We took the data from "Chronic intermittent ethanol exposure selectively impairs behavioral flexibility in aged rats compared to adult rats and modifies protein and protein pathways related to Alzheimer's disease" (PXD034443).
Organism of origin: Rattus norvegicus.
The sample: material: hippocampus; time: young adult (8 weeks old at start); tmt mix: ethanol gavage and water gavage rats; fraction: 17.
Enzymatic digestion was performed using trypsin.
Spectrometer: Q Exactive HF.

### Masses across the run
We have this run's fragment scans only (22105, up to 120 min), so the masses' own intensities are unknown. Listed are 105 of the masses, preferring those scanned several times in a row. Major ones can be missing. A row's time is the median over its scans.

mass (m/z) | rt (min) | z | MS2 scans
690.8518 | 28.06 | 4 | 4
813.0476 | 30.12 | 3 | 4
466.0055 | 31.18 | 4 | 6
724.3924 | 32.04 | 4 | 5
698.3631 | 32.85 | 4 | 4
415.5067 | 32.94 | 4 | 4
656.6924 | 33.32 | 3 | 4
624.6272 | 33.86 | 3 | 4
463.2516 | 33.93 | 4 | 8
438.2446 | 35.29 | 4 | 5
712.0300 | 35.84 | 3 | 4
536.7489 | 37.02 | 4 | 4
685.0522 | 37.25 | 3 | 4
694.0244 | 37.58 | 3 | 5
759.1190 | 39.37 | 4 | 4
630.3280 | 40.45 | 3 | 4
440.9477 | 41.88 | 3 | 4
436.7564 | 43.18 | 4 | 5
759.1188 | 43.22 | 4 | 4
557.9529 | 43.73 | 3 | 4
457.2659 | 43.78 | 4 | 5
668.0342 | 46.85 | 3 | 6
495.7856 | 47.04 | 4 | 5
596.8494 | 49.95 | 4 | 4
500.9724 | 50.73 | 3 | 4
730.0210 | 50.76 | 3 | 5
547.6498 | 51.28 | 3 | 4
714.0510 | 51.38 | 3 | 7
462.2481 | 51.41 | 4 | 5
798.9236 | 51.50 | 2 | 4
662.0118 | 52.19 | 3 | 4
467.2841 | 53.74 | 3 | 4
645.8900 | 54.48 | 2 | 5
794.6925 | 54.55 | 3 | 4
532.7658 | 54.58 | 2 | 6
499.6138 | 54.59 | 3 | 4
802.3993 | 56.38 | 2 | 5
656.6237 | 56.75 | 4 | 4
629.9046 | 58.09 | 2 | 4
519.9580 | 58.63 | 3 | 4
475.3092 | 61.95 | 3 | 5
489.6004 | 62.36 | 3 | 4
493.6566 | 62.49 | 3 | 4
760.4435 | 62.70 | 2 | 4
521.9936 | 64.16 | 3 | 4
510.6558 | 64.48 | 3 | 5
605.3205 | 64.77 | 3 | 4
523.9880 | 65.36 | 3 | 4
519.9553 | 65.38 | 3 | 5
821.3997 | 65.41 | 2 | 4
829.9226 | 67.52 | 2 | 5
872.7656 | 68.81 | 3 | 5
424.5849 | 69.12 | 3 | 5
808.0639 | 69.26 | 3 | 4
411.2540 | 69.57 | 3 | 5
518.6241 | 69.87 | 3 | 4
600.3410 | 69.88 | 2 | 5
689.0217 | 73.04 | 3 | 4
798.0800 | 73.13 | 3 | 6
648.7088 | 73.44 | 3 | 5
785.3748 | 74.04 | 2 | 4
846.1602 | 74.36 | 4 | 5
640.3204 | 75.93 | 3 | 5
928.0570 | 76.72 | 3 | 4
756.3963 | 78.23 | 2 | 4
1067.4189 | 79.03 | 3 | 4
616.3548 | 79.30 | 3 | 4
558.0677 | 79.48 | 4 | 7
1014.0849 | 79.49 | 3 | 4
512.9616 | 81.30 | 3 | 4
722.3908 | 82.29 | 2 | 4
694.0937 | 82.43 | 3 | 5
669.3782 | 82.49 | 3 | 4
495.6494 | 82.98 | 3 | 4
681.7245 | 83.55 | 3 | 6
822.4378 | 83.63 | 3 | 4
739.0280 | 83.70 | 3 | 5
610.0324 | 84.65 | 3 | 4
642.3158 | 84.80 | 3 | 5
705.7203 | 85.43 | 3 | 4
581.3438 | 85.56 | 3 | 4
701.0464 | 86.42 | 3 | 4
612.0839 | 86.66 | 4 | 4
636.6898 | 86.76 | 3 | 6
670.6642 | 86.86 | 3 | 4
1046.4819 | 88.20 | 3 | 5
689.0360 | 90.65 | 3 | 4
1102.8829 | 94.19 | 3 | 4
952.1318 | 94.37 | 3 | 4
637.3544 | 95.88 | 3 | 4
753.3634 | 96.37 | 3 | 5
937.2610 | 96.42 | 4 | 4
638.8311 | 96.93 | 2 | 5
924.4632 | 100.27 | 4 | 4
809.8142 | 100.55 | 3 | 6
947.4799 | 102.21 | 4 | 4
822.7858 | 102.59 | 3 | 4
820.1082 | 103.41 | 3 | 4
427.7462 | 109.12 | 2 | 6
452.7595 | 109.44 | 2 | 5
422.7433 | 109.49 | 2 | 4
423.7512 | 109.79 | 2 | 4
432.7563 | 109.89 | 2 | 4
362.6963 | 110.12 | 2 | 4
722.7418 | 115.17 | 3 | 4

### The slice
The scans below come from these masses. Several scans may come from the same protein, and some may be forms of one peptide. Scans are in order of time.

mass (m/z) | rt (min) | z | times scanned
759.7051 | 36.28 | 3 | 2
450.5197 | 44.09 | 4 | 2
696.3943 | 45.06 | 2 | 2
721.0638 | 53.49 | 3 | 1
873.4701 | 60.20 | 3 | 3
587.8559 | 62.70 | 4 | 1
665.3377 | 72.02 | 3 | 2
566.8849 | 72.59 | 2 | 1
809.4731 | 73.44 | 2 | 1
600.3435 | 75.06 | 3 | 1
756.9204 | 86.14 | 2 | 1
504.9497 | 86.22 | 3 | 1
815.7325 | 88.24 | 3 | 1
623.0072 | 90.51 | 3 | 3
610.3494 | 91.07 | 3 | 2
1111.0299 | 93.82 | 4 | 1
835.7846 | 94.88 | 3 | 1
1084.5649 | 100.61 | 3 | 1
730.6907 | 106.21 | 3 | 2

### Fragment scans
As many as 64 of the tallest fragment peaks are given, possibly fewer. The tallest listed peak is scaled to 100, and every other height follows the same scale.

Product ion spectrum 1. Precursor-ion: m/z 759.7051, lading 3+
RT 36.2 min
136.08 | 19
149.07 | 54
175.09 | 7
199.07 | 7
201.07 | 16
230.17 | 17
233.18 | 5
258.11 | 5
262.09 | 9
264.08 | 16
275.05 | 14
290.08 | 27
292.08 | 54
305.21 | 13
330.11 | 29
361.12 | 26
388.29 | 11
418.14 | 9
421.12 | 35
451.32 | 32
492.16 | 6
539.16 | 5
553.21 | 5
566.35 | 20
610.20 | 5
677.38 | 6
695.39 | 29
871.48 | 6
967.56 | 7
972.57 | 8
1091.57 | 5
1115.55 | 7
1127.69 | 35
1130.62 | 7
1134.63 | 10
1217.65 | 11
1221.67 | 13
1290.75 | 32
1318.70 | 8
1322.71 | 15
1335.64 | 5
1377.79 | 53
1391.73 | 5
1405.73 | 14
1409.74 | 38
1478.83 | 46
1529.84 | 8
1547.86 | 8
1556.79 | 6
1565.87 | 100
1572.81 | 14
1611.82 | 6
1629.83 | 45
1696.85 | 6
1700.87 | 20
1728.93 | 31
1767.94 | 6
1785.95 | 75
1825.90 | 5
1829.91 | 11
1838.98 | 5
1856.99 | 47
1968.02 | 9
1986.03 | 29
Leading candidate: MC[Carbamidomethyl]EAGYSTSYK[TMTpro]EDK[TMTpro]
Probability correct: 0.99
Peak annotations:
ion	m/z
Y immonium	136.08
int(EAG)	258.11
int(C[Carbamidomethyl]E-CO)	262.09
a2	264.08
int(C[Carbamidomethyl]E)	290.08
b2	292.08
whole tag	305.21
int(C[Carbamidomethyl]EA)	361.12
int(C[Carbamidomethyl]EAG)	418.14
b3	421.12
y1	451.32
b4	492.16
y2	566.35
y3-H2O	677.38
y3	695.39
y4	1127.69
y5	1290.75
y6	1377.79
y7	1478.83
y8-H2O	1547.86
y8	1565.87
y9	1728.93
y10-H2O	1767.94
y10	1785.95
y11-H2O	1838.98
y11	1856.99
y12-H2O	1968.02
y12	1986.03

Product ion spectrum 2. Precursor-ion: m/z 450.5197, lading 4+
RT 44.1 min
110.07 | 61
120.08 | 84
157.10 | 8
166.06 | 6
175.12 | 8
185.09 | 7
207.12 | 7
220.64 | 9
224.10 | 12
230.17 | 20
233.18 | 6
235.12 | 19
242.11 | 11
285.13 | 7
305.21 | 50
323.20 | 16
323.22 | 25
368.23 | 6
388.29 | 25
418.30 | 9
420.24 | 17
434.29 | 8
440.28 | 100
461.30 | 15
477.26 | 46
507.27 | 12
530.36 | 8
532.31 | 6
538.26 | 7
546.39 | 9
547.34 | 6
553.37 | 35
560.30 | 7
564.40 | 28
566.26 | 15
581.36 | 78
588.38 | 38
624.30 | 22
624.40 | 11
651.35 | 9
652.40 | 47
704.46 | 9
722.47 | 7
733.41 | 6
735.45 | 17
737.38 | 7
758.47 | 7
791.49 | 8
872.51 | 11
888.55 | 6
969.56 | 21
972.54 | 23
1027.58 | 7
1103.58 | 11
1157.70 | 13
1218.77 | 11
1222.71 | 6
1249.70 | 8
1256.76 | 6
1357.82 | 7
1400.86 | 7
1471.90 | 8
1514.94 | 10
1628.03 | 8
Leading candidate: [TMTpro]-YLAPSGPSGTLK[TMTpro]
Probability correct: 0.90
Peak annotations:
ion	m/z
int(PSG-H2O)	224.10
int(PSG)	242.11
whole tag	305.21
y1-NH3	434.29
a1	440.28
y2-H2O	546.39
a2	553.37
y2	564.40
b2	581.36
a3	624.40
b3	652.40
y4-H2O	704.46
y4	722.47
y5-H2O	791.49
y6-H2O	888.55
b7-H2O	972.54

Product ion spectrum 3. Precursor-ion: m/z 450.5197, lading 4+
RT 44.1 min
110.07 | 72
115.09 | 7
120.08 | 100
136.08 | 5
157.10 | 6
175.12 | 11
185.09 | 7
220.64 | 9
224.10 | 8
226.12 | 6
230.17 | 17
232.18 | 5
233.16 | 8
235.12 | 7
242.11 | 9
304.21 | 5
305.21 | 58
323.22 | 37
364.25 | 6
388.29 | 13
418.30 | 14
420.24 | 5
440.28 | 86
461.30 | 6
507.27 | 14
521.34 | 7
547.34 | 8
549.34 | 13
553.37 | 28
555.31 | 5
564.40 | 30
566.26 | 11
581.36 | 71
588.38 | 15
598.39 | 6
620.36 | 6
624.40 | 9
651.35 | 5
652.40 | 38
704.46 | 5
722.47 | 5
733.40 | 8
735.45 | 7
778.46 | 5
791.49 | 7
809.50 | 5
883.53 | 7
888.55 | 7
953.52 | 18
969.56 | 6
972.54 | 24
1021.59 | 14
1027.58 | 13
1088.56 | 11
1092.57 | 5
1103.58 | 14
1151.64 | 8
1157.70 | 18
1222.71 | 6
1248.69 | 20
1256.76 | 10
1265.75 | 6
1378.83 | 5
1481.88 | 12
The same precursor as scan 2 and at about the same time. The peaks in common include scan 2's b2, b3, y2 and y4.
Leading candidate: [TMTpro]-YLAPSGPSGTLK[TMTpro]
Probability correct: 0.90
Peak annotations:
ion	m/z
Y immonium	136.08
int(PSG-H2O)	224.10
int(PSG)	242.11
whole tag	305.21
a1	440.28
a2	553.37
y2	564.40
b2	581.36
a3	624.40
b3	652.40
y4-H2O	704.46
y4	722.47
y5-H2O	791.49
y5	809.50
y6-H2O	888.55
b7-H2O	972.54

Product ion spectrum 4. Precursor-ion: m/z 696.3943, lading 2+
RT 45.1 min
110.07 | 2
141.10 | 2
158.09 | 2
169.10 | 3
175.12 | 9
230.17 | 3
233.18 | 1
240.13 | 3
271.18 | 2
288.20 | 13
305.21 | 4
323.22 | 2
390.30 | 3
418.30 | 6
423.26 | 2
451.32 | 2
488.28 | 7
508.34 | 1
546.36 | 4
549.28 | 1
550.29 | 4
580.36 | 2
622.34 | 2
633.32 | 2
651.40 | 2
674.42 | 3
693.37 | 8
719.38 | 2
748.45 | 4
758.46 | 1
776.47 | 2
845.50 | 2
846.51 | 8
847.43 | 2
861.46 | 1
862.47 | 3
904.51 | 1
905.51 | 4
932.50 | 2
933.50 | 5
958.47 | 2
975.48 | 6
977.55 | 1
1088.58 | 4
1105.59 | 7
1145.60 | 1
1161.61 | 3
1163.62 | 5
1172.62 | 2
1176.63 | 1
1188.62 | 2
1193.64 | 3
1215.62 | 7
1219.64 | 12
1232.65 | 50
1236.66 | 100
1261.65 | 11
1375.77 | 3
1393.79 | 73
Leading candidate: [TMTpro]-LQQTEAELR
Probability correct: 0.90
Peak annotations:
ion	m/z
y1-NH3	158.09
y1	175.12
y2-NH3	271.18
y2	288.20
whole tag	305.21
a1	390.30
b1	418.30
y4	488.28
b2	546.36
b3	674.42
b5	904.51

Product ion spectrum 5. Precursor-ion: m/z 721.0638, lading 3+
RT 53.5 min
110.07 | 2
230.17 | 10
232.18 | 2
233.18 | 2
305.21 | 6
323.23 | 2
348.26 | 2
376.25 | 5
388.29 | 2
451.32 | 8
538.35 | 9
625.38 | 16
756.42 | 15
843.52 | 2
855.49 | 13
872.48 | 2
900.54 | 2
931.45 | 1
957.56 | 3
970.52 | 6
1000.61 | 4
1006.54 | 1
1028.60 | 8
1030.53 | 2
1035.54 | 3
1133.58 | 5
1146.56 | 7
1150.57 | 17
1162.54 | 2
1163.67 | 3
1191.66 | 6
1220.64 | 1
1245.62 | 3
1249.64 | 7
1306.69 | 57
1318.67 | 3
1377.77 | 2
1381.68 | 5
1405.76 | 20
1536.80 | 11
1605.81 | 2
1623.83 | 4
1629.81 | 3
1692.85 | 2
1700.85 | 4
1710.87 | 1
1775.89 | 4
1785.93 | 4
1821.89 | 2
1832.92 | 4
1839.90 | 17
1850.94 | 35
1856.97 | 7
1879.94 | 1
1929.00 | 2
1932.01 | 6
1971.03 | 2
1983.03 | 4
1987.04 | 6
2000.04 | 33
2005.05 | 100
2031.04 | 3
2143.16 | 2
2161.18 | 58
Leading candidate: no reliable match

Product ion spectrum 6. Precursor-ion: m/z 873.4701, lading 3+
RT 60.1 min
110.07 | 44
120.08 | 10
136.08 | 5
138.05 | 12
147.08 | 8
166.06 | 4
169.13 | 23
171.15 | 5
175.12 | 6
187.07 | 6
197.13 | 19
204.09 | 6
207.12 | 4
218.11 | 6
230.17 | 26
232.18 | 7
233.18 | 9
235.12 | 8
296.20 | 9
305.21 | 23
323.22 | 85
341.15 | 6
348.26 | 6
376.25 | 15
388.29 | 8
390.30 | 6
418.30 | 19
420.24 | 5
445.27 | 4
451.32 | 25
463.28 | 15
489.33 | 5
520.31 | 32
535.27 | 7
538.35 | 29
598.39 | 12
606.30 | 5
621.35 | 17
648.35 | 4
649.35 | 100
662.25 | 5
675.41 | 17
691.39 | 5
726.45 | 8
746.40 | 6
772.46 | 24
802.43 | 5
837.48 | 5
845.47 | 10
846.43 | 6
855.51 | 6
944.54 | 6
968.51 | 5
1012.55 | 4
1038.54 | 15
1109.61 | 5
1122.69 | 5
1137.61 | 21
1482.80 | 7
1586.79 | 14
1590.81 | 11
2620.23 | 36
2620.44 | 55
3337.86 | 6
Leading candidate: EK[TMTpro]EEFAVPENSTVQQFK[TMTpro]
Probability correct: 0.90
Peak annotations:
ion	m/z
F immonium	120.08
whole tag	305.21
y1	451.32
y2	598.39
b3	691.39
y3	726.45
b4-H2O	802.43
y4-NH3	837.48
b6	1038.54
a7	1109.61
b7	1137.61

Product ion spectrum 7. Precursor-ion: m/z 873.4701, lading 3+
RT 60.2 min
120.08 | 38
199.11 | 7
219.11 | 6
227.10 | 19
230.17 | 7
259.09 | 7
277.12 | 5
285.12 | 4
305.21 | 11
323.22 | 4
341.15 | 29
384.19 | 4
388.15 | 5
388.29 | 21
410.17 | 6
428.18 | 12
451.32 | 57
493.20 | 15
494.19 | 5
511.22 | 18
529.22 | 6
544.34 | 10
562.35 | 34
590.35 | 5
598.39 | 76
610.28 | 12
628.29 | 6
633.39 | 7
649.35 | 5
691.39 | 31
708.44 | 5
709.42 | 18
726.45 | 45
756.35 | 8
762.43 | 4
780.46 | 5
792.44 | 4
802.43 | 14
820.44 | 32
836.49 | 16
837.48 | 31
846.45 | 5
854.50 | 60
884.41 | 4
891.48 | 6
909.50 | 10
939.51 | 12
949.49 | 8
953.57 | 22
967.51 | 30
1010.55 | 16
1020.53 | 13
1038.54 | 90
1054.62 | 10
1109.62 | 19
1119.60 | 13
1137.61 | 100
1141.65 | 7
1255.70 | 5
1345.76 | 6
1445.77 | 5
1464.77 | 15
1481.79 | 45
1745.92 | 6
The same precursor as scan 6 and at about the same time. The peaks in common include scan 6's b3, b6, b7, y1, y2 and y3.
Leading candidate: EK[TMTpro]EEFAVPENSTVQQFK[TMTpro]
Probability correct: 0.99
Peak annotations:
ion	m/z
F immonium	120.08
int(PE-CO)	199.11
int(FA)	219.11
int(PE)	227.10
int(EE)	259.09
int(EF)	277.12
whole tag	305.21
int(PEN)	341.15
int(PENS)	428.18
y1	451.32
int(PENST)	529.22
b2-H2O	544.34
b2	562.35
y2	598.39
int(PENSTV)	628.29
b3	691.39
y3-H2O	708.44
y3-NH3	709.42
y3	726.45
a4	792.44
b4-H2O	802.43
b4	820.44
y4-H2O	836.49
y4-NH3	837.48
y4	854.50
y13-NH3^2	891.48
a5	939.51
b5-H2O	949.49
y5	953.57
b5	967.51
a6	1010.55
b6-H2O	1020.53
b6	1038.54
y6	1054.62
a7	1109.62
b7-H2O	1119.60
b7	1137.61
y7	1141.65
y8	1255.70
y10-NH3	1464.77
y10	1481.79

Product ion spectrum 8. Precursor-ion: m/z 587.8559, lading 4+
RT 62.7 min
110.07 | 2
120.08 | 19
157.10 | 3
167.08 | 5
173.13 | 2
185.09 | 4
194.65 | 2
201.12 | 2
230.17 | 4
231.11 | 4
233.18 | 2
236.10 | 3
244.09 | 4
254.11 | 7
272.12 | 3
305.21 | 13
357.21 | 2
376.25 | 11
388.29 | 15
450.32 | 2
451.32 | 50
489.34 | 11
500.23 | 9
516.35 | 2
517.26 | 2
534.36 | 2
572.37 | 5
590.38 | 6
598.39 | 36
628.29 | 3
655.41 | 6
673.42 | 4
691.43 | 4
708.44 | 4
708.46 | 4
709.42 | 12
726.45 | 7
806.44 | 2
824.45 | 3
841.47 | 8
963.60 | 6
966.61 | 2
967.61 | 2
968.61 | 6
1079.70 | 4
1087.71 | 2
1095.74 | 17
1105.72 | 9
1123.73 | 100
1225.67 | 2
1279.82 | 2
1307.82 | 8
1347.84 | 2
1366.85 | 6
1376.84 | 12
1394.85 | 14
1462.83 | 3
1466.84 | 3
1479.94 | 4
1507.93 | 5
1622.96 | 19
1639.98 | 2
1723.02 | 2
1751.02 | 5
Leading candidate: [TMTpro]-ALTTK[TMTpro]PSSLDQFK[TMTpro]
Probability correct: 0.99
Peak annotations:
ion	m/z
F immonium	120.08
int(PS-CO)	157.10
int(PS-H2O)	167.08
int(SL-CO)	173.13
int(PS)	185.09
int(SL)	201.12
int(DQ)	244.09
int(PSS-H2O)	254.11
int(PSS)	272.12
whole tag	305.21
b1	376.25
y1	451.32
b2	489.34
int(PSSLD)	500.23
int(TK[TMTpro]-H2O)	516.35
int(TK[TMTpro])	534.36
b3-H2O	572.37
b3	590.38
y2	598.39
int(PSSLDQ)	628.29
b4-H2O	673.42
b4	691.43
y3-H2O	708.44
y3-NH3	709.42
y3	726.45
y4-NH3	824.45
y4	841.47
a5	1095.74
b5-H2O	1105.72
b5	1123.73
y8	1225.67
a7	1279.82
b7	1307.82
a8	1366.85
b8-H2O	1376.84
b8	1394.85
a9	1479.94
b9	1507.93
b10	1622.96
a11	1723.02
b11	1751.02

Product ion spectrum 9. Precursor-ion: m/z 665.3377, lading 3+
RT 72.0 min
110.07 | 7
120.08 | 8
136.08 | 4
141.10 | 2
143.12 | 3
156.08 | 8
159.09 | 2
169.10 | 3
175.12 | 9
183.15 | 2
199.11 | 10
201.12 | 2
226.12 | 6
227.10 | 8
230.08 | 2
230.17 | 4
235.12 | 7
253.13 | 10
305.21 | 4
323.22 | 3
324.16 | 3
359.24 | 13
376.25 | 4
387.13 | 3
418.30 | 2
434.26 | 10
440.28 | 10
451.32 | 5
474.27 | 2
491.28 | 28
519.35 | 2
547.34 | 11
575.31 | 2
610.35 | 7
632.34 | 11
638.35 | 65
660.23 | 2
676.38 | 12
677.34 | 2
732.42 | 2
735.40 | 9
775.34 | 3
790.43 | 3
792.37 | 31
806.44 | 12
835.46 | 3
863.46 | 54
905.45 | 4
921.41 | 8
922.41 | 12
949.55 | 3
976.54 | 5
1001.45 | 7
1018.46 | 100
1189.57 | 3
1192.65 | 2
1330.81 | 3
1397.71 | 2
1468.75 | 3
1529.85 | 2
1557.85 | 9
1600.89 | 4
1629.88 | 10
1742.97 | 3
Leading candidate: [TMTpro]-ADFPAGIPEC[Carbamidomethyl]GTDALR
Probability correct: 0.99
Peak annotations:
ion	m/z
F immonium	120.08
int(PA-CO)	141.10
int(PA)	169.10
y1	175.12
int(PE-CO)	199.11
int(PAG)	226.12
int(PE)	227.10
whole tag	305.21
y3	359.24
b1	376.25
int(PEC[Carbamidomethyl])	387.13
y4	474.27
b2	491.28
y5	575.31
a3	610.35
y6	632.34
b3	638.35
int(PEC[Carbamidomethyl]GTD)	660.23
b4	735.40
y7-NH3	775.34
y7	792.37
b5	806.44
a6	835.46
b6	863.46
y8	921.41
b7	976.54
y9	1018.46

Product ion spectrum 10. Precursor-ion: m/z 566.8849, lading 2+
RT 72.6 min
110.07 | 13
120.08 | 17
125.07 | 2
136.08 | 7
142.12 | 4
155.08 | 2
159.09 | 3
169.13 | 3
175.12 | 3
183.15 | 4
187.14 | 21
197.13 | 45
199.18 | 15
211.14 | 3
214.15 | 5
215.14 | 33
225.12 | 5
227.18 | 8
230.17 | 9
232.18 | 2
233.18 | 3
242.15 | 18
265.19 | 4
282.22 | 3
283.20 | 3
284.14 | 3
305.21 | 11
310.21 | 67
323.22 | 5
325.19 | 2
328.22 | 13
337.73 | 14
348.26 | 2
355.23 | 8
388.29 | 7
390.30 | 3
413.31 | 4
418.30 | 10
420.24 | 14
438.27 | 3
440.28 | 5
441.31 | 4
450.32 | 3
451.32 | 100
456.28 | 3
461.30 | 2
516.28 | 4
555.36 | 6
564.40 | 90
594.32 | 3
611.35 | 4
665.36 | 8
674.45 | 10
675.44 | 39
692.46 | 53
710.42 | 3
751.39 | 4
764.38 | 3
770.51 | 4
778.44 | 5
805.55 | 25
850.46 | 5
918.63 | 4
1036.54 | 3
Leading candidate: LTLLQLK[TMTpro]
Probability correct: 0.98
Peak annotations:
ion	m/z
a2	187.14
b2-H2O	197.13
int(LL-CO)	199.18
int(LQ-CO)	214.15
b2	215.14
int(LL)	227.18
int(LQ)	242.15
whole tag	305.21
b3-H2O	310.21
b3	328.22
int(LLQ)	355.23
a4	413.31
b4	441.31
y1	451.32
int(TLLQ)	456.28
y2	564.40
y3-H2O	674.45
y3-NH3	675.44
y3	692.46
y4	805.55
y5	918.63

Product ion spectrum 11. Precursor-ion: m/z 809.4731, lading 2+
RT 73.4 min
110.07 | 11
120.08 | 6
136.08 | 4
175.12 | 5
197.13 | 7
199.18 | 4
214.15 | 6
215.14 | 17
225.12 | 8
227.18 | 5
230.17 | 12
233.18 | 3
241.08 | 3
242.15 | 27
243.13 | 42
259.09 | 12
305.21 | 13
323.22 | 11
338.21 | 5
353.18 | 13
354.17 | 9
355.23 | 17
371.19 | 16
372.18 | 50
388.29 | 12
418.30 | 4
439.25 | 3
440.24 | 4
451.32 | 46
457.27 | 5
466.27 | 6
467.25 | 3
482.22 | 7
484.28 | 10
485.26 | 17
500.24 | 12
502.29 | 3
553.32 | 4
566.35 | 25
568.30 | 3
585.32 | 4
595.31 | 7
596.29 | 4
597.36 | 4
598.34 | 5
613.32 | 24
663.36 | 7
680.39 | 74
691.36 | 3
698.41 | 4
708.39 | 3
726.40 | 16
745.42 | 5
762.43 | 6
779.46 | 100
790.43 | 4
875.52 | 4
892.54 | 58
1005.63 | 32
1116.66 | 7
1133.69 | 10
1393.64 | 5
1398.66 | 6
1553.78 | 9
Leading candidate: IEELQLIVNDK[TMTpro]
Probability correct: 0.99
Peak annotations:
ion	m/z
int(LI-CO)	199.18
int(LQ-CO)	214.15
a2	215.14
b2-H2O	225.12
int(LI)	227.18
int(EE-H2O)	241.08
int(LQ)	242.15
b2	243.13
int(EE)	259.09
whole tag	305.21
int(ELQ-H2O)	353.18
b3-H2O	354.17
int(LQL)	355.23
int(ELQ)	371.19
b3	372.18
y1	451.32
a4	457.27
b4-H2O	467.25
int(ELQL)	484.28
b4	485.26
int(EELQ)	500.24
y2	566.35
a5	585.32
b5-H2O	595.31
b5-NH3	596.29
b5	613.32
y3-NH3	663.36
y3	680.39
a6	698.41
b6-H2O	708.39
b6	726.40
y4-NH3	762.43
y4	779.46
y5-NH3	875.52
y5	892.54
y6	1005.63
y7-NH3	1116.66
y7	1133.69

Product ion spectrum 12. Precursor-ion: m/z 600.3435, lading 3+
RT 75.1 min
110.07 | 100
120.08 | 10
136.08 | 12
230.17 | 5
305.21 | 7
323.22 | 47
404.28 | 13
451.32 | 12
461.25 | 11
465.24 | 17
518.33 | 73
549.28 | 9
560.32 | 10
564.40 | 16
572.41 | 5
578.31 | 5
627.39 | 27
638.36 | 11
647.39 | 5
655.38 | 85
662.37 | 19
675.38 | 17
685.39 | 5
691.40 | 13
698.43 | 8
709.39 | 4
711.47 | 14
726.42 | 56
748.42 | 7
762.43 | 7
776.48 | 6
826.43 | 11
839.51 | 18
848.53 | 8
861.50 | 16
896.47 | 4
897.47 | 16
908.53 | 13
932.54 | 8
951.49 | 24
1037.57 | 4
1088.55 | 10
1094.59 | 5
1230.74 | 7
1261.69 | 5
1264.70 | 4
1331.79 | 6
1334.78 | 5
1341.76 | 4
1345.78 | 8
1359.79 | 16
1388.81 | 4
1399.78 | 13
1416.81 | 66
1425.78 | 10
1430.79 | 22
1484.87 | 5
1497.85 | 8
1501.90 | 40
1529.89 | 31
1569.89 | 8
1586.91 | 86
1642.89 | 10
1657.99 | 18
Leading candidate: [TMTpro]-C[Carbamidomethyl]PLFEHFLK[TMTpro]
Probability correct: 0.99
Peak annotations:
ion	m/z
H immonium	110.07
F immonium	120.08
whole tag	305.21
y1	451.32
b1	465.24
y2	564.40
a3	647.39
b3	675.38
y3	711.47
y4	848.53
b5	951.49
b6	1088.55
y8	1334.78

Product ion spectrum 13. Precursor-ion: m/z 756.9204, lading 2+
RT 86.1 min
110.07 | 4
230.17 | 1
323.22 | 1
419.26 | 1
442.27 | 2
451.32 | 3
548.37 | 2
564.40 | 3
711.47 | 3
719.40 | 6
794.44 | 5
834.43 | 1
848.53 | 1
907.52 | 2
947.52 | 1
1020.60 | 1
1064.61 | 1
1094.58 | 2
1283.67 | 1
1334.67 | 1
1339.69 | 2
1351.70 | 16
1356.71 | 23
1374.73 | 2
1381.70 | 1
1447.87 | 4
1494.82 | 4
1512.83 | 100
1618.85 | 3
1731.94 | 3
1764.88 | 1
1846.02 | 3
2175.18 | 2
Leading candidate: [TMTpro]-NFLDLISSSGR
Probability correct: 0.90
Peak annotations:
ion	m/z
b1	419.26
y7	719.40
b4	794.44
y8	834.43
b5	907.52
y9	947.52
b6	1020.60
y10	1094.58
precursor	1512.83

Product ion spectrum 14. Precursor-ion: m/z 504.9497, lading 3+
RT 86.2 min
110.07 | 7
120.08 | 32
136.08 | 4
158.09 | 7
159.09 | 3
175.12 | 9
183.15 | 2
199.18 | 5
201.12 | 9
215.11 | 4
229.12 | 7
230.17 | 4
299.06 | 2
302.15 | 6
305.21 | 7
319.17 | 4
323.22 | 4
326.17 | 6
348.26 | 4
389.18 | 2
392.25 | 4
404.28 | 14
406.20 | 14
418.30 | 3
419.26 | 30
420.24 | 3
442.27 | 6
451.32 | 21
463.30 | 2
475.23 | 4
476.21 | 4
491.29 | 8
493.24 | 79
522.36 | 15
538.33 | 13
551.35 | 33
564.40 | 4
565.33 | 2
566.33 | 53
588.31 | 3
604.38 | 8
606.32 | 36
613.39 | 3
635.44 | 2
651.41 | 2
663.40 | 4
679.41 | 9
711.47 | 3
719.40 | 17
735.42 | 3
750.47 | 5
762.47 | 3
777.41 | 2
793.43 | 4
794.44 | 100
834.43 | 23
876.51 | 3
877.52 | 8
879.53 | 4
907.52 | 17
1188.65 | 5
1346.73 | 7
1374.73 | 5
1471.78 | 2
Same neutral mass as scan 13, at another charge and at about the same time. Recurring here: scan 13's b1, b4, b5, y7 and y8.
Leading candidate: [TMTpro]-NFLDLISSSGR
Probability correct: 0.99
Peak annotations:
ion	m/z
F immonium	120.08
y1-NH3	158.09
y1	175.12
int(IS)	201.12
y2-NH3	215.11
int(LD)	229.12
y3-NH3	302.15
whole tag	305.21
y3	319.17
y4-NH3	389.18
y4	406.20
b1	419.26
y5-H2O	475.23
y5-NH3	476.21
y5	493.24
a2	538.33
b2	566.33
y6-H2O	588.31
y6	606.32
a3	651.41
b3	679.41
y7	719.40
b4-NH3	777.41
b4	794.44
y8	834.43
a5	879.53
b5	907.52

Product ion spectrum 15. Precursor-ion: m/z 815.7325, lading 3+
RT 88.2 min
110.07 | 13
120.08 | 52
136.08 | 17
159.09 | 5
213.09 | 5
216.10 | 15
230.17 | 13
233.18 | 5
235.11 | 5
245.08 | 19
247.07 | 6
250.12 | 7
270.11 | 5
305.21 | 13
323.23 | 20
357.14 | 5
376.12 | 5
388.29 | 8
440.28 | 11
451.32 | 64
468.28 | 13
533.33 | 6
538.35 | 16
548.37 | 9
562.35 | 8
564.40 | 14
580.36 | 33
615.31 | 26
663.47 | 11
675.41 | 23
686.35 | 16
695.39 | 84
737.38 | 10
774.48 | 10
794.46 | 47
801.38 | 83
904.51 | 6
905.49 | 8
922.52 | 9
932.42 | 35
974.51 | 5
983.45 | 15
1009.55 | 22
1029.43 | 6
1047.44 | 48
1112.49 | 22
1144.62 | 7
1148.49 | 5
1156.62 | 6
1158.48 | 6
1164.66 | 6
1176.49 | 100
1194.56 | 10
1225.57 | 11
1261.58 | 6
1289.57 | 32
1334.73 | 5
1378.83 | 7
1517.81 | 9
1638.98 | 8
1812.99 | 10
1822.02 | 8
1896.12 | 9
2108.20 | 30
Leading candidate: [TMTpro]-YM[Oxidation]ADMN[Deamidated]ELFSQVDEK[TMTpro]
Probability correct: 0.99
Peak annotations:
ion	m/z
F immonium	120.08
Y immonium	136.08
int(SQ)	216.10
int(FS)	235.11
int(N[Deamidated]E)	245.08
int(DM)	247.07
whole tag	305.21
int(MN[Deamidated]E)	376.12
a1	440.28
y1	451.32
b1	468.28
y2-H2O	562.35
y2	580.36
b2	615.31
b3	686.35
y3	695.39
b4-CH4SO	737.38
y4	794.46
b4	801.38
y5-H2O	904.51
y5-NH3	905.49
y5	922.52
b5	932.42
b6-CH4SO	983.45
y6	1009.55
b6-H2O	1029.43
b6	1047.44
b7-CH4SO	1112.49
a7	1148.49
y7	1156.62
b7-H2O	1158.48
b7	1176.49
b8-CH4SO	1225.57
a8	1261.58
b8	1289.57

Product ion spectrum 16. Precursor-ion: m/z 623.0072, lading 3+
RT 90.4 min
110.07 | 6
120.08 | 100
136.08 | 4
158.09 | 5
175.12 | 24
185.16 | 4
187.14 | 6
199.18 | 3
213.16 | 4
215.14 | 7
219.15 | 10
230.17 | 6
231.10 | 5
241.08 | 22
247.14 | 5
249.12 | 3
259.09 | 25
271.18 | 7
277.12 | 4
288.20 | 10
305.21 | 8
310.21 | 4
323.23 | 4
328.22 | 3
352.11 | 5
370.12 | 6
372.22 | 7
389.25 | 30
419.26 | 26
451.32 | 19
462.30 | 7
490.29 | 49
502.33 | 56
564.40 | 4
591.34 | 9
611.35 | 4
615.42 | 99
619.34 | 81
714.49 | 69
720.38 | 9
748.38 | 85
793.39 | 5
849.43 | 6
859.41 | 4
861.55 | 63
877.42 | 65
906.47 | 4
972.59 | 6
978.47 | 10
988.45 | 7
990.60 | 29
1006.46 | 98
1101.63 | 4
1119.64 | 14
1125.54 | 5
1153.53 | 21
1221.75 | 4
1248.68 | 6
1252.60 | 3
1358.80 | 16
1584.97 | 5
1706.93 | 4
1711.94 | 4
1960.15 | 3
Leading candidate: [TMTpro]-NAEEEEFVLLTLR
Probability correct: 0.99
Peak annotations:
ion	m/z
F immonium	120.08
y1-NH3	158.09
y1	175.12
int(VL-CO)	185.16
int(LT-CO)	187.14
int(VL)	213.16
int(LT)	215.14
int(FV-CO)	219.15
int(EE-CO)	231.10
int(EE-H2O)	241.08
int(FV)	247.14
int(EF-CO)	249.12
int(EE)	259.09
y2-NH3	271.18
int(EF)	277.12
y2	288.20
whole tag	305.21
int(LLT-H2O)	310.21
int(LLT)	328.22
y3-NH3	372.22
y3	389.25
b1	419.26
a2	462.30
b2	490.29
y4	502.33
a3	591.34
y5	615.42
b3	619.34
y6	714.49
a4	720.38
b4	748.38
a5	849.43
b5-H2O	859.41
y7	861.55
b5	877.42
y8-H2O	972.59
a6	978.47
b6-H2O	988.45
y8	990.60
b6	1006.46
y9-H2O	1101.63
y9	1119.64
a7	1125.54
b7	1153.53
y10	1248.68
b8	1252.60

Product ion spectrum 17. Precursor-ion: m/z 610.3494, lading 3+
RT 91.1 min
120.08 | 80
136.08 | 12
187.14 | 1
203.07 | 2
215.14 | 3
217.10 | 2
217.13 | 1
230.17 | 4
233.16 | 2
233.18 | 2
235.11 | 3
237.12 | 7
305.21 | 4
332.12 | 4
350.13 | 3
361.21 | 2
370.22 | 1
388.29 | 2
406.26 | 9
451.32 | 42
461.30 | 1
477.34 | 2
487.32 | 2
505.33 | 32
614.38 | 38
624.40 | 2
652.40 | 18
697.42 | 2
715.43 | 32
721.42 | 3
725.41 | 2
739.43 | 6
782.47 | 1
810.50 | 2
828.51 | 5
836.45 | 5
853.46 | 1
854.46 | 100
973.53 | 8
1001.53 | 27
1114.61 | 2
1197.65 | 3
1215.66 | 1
Leading candidate: [TMTpro]-TVFSDFLTYK[TMTpro]
Probability correct: 0.99
Peak annotations:
ion	m/z
F immonium	120.08
Y immonium	136.08
int(LT-CO)	187.14
int(SD)	203.07
int(LT)	215.14
int(FS-H2O)	217.10
int(FS)	235.11
whole tag	305.21
int(FSD-H2O)	332.12
int(FSD)	350.13
b1	406.26
y1	451.32
a2	477.34
b2-H2O	487.32
b2	505.33
y2	614.38
a3	624.40
b3	652.40
y3-H2O	697.42
y3	715.43
b4-H2O	721.42
b4	739.43
y4-H2O	810.50
y4	828.51
b5-H2O	836.45
b5	854.46
a6	973.53
b6	1001.53
b7	1114.61
b8-H2O	1197.65
b8	1215.66

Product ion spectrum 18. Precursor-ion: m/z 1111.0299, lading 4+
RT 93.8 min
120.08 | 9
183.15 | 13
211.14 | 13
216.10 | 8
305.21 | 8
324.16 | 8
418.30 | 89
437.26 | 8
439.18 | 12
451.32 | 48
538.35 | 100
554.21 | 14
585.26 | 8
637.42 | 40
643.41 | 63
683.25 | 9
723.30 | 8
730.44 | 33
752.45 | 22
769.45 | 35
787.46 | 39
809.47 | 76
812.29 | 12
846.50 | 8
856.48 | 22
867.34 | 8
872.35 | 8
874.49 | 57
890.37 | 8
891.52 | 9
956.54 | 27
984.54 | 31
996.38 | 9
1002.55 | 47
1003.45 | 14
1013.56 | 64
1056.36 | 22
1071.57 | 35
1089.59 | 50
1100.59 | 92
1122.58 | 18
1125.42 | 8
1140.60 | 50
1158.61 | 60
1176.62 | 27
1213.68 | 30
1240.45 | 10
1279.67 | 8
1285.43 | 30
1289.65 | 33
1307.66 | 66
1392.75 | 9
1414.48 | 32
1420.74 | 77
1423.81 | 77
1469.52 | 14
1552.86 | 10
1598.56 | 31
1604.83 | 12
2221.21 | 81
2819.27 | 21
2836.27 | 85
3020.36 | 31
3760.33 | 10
Leading candidate: [TMTpro]-LPQSGSQSSMIPSPPEDDEEEDNDEPLLSGFGDVSK[TMTpro]
Probability correct: 0.99
Peak annotations:
ion	m/z
F immonium	120.08
int(IP-CO)	183.15
int(IP)	211.14
int(QS)	216.10
whole tag	305.21
int(PPE)	324.16
b1	418.30
int(PPED)	439.18
y1	451.32
y2	538.35
int(PPEDD)	554.21
int(PQSGSQ)	585.26
y3	637.42
b3	643.41
int(PPEDDE)	683.25
b4	730.44
y4	752.45
b5-H2O	769.45
b5	787.46
y5	809.47
a6	846.50
b6-H2O	856.48
b6	874.49
y6	956.54
b7-H2O	984.54
b7	1002.55
y7	1013.56
b8-H2O	1071.57
b8	1089.59
y8	1100.59
b9-H2O	1158.61
b9	1176.62
y9	1213.68
a10	1279.67
b10-H2O	1289.65
b10	1307.66
a11	1392.75
b11	1420.74
y11	1423.81
y12	1552.86
b13	1604.83
y23-H2O	2819.27

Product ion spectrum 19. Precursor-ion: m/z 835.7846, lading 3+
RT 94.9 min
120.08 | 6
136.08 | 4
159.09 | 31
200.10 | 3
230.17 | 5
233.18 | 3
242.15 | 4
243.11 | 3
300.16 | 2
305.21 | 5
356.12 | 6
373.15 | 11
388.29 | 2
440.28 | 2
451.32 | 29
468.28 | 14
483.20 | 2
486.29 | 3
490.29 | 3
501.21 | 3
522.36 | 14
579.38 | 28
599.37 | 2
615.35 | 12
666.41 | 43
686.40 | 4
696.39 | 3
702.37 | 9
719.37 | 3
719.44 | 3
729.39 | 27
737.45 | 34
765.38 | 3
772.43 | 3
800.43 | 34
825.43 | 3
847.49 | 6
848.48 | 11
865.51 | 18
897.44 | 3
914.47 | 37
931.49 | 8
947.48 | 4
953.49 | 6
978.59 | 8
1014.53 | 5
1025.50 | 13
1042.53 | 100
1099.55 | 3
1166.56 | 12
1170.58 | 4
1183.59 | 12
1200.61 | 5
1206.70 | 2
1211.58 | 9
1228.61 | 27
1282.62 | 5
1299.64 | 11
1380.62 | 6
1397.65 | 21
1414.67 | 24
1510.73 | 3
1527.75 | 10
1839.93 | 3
Leading candidate: [TMTpro]-YFNANQWADLLQASGAK[TMTpro]
Probability correct: 0.99
Peak annotations:
ion	m/z
F immonium	120.08
Y immonium	136.08
W immonium	159.09
int(QA)	200.10
int(LQ)	242.15
int(NQ)	243.11
int(ADL)	300.16
whole tag	305.21
int(WAD)	373.15
a1	440.28
y1	451.32
b1	468.28
int(QWAD)	501.21
y2	522.36
y3	579.38
b2	615.35
y4	666.41
y5-H2O	719.44
b3	729.39
y5	737.45
a4	772.43
b4	800.43
y6-H2O	847.49
y6-NH3	848.48
y6	865.51
b5-NH3	897.44
b5	914.47
y7	978.59
a6	1014.53
b6-NH3	1025.50
b6	1042.53
a7	1200.61
y9	1206.70
b7-NH3	1211.58
b7	1228.61
b8-NH3	1282.62
b8	1299.64
b9-NH3	1397.65
b9	1414.67
b10-NH3	1510.73
b10	1527.75
b13	1839.93

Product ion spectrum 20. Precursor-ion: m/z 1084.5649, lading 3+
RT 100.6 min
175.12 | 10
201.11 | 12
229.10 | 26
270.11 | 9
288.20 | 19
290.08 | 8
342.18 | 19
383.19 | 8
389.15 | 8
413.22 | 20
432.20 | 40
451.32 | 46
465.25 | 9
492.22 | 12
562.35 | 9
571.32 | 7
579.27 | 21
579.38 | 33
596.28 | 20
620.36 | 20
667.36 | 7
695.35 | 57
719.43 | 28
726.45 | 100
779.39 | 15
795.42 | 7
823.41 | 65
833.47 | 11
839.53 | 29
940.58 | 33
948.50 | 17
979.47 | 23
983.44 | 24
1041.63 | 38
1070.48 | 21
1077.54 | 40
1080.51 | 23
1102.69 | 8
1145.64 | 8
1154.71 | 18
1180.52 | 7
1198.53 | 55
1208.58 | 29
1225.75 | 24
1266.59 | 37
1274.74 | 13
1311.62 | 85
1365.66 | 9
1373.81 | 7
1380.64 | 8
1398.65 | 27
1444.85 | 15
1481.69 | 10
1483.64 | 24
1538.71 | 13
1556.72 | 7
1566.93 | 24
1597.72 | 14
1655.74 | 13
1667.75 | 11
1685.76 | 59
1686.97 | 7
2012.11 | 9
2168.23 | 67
Leading candidate: [TMTpro]-C[Carbamidomethyl]MVQC[Carbamidomethyl]SQLSTGEPMIALTTIFQK[TMTpro]
Probability correct: 0.99
Peak annotations:
ion	m/z
int(PM-CO)	201.11
int(PM)	229.10
int(PMI)	342.18
int(PMIA)	413.22
y1	451.32
b1	465.25
y2-NH3	562.35
y2	579.38
b2	596.28
a3	667.36
b3	695.35
y3	726.45
a4	795.42
b4	823.41
y4	839.53
y5	940.58
b5	983.44
y6	1041.63
b6	1070.48
y7	1154.71
b7-H2O	1180.52
b7	1198.53
y8	1225.75
b8	1311.62
b9-H2O	1380.64
b9	1398.65
b10-H2O	1481.69
b11-H2O	1538.71
b11	1556.72
y11	1566.93
b12-H2O	1667.75
b12	1685.76

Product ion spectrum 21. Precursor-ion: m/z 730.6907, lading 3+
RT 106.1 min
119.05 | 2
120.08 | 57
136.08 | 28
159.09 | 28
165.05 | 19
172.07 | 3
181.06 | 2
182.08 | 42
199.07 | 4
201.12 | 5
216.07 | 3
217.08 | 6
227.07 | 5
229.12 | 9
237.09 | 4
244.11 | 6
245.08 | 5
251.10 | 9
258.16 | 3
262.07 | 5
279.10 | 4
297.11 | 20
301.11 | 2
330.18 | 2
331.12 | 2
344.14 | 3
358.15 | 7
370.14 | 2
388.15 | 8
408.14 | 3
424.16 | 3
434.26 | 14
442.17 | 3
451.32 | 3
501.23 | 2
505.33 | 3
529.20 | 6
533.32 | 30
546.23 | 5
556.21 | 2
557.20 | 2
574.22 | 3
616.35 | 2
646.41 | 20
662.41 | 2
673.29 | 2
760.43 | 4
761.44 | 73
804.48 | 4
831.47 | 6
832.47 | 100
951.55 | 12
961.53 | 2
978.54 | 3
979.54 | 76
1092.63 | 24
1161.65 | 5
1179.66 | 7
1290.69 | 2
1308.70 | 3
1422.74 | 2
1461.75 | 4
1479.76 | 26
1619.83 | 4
Leading candidate: [TMTpro]-EVIDAFISENGWVEDY
Probability correct: 0.99
Peak annotations:
ion	m/z
F immonium	120.08
Y immonium	136.08
W immonium	159.09
int(NG)	172.07
y1	182.08
int(SE-H2O)	199.07
int(IS)	201.12
int(SE)	217.08
int(ED-H2O)	227.07
int(ID)	229.12
int(GW)	244.11
int(ED)	245.08
y2-H2O	279.10
y2	297.11
int(ENG)	301.11
int(SEN)	331.12
int(VED)	344.14
int(NGW)	358.15
int(SENG)	388.15
y3-H2O	408.14
b1	434.26
a2	505.33
b2	533.32
b3	646.41
b4	761.44
a5	804.48
b5	832.47
a6	951.55
b6-H2O	961.53
b6	979.54
b7	1092.63
b8-H2O	1161.65
b8	1179.66
b9-H2O	1290.69
b9	1308.70
b10	1422.74
b11-H2O	1461.75
b11	1479.76

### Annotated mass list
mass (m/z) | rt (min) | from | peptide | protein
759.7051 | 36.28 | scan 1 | MC[Carbamidomethyl]EAGYSTSYK[TMTpro]EDK[TMTpro] | Ctsb
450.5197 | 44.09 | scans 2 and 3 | [TMTpro]-YLAPSGPSGTLK[TMTpro] | Fscn1
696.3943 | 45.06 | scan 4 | [TMTpro]-LQQTEAELR | Vars1
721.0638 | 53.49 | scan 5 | not assigned | -
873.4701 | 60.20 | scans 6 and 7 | EK[TMTpro]EEFAVPENSTVQQFK[TMTpro] | Ubqln2
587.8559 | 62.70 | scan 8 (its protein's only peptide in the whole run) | [TMTpro]-ALTTK[TMTpro]PSSLDQFK[TMTpro] | Elmo1 (rests on one peptide)
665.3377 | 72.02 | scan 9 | [TMTpro]-ADFPAGIPEC[Carbamidomethyl]GTDALR | Vars1
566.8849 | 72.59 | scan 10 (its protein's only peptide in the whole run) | LTLLQLK[TMTpro] | Plbd2 (rests on one peptide)
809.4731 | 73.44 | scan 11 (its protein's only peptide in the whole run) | IEELQLIVNDK[TMTpro] | Psmc5 (rests on one peptide)
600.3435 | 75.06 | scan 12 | [TMTpro]-C[Carbamidomethyl]PLFEHFLK[TMTpro] | Il1rap
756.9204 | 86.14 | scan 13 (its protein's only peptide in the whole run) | [TMTpro]-NFLDLISSSGR | Rasa3 (rests on one peptide)
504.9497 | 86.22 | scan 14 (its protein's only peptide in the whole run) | [TMTpro]-NFLDLISSSGR | Rasa3 (rests on one peptide)
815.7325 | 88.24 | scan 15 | [TMTpro]-YM[Oxidation]ADMN[Deamidated]ELFSQVDEK[TMTpro] | Stub1
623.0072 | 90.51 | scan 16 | [TMTpro]-NAEEEEFVLLTLR | Il1rap
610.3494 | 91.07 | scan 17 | [TMTpro]-TVFSDFLTYK[TMTpro] | Ctsb
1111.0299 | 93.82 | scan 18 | [TMTpro]-LPQSGSQSSMIPSPPEDDEEEDNDEPLLSGFGDVSK[TMTpro] | Rabgap1
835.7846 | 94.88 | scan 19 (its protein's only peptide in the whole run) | [TMTpro]-YFNANQWADLLQASGAK[TMTpro] | Fuca2 (rests on one peptide)
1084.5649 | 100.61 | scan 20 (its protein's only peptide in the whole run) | [TMTpro]-C[Carbamidomethyl]MVQC[Carbamidomethyl]SQLSTGEPMIALTTIFQK[TMTpro] | Vps53 (rests on one peptide)
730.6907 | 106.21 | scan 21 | [TMTpro]-EVIDAFISENGWVEDY | Stub1

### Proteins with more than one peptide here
- Scans 1 and 17: 2 peptides of Cathepsin B (Ctsb, P00787). These scans cover residues 210-223 and 254-263 of its 339 residues.
- Scans 4 and 9: 2 peptides of Valine--tRNA ligase (Vars1, Q04462). These scans cover residues 908-923 and 1243-1251 of its 1264 residues.
- Scans 12 and 16: 2 peptides of Interleukin-1 receptor accessory protein (Il1rap, Q63621). These scans cover residues 47-55 and 414-426 of its 570 residues.
- Scans 15 and 21: 2 peptides of E3 ubiquitin-protein ligase CHIP (Stub1, A6HD62). These scans cover residues 208-222 and 289-304 of its 304 residues.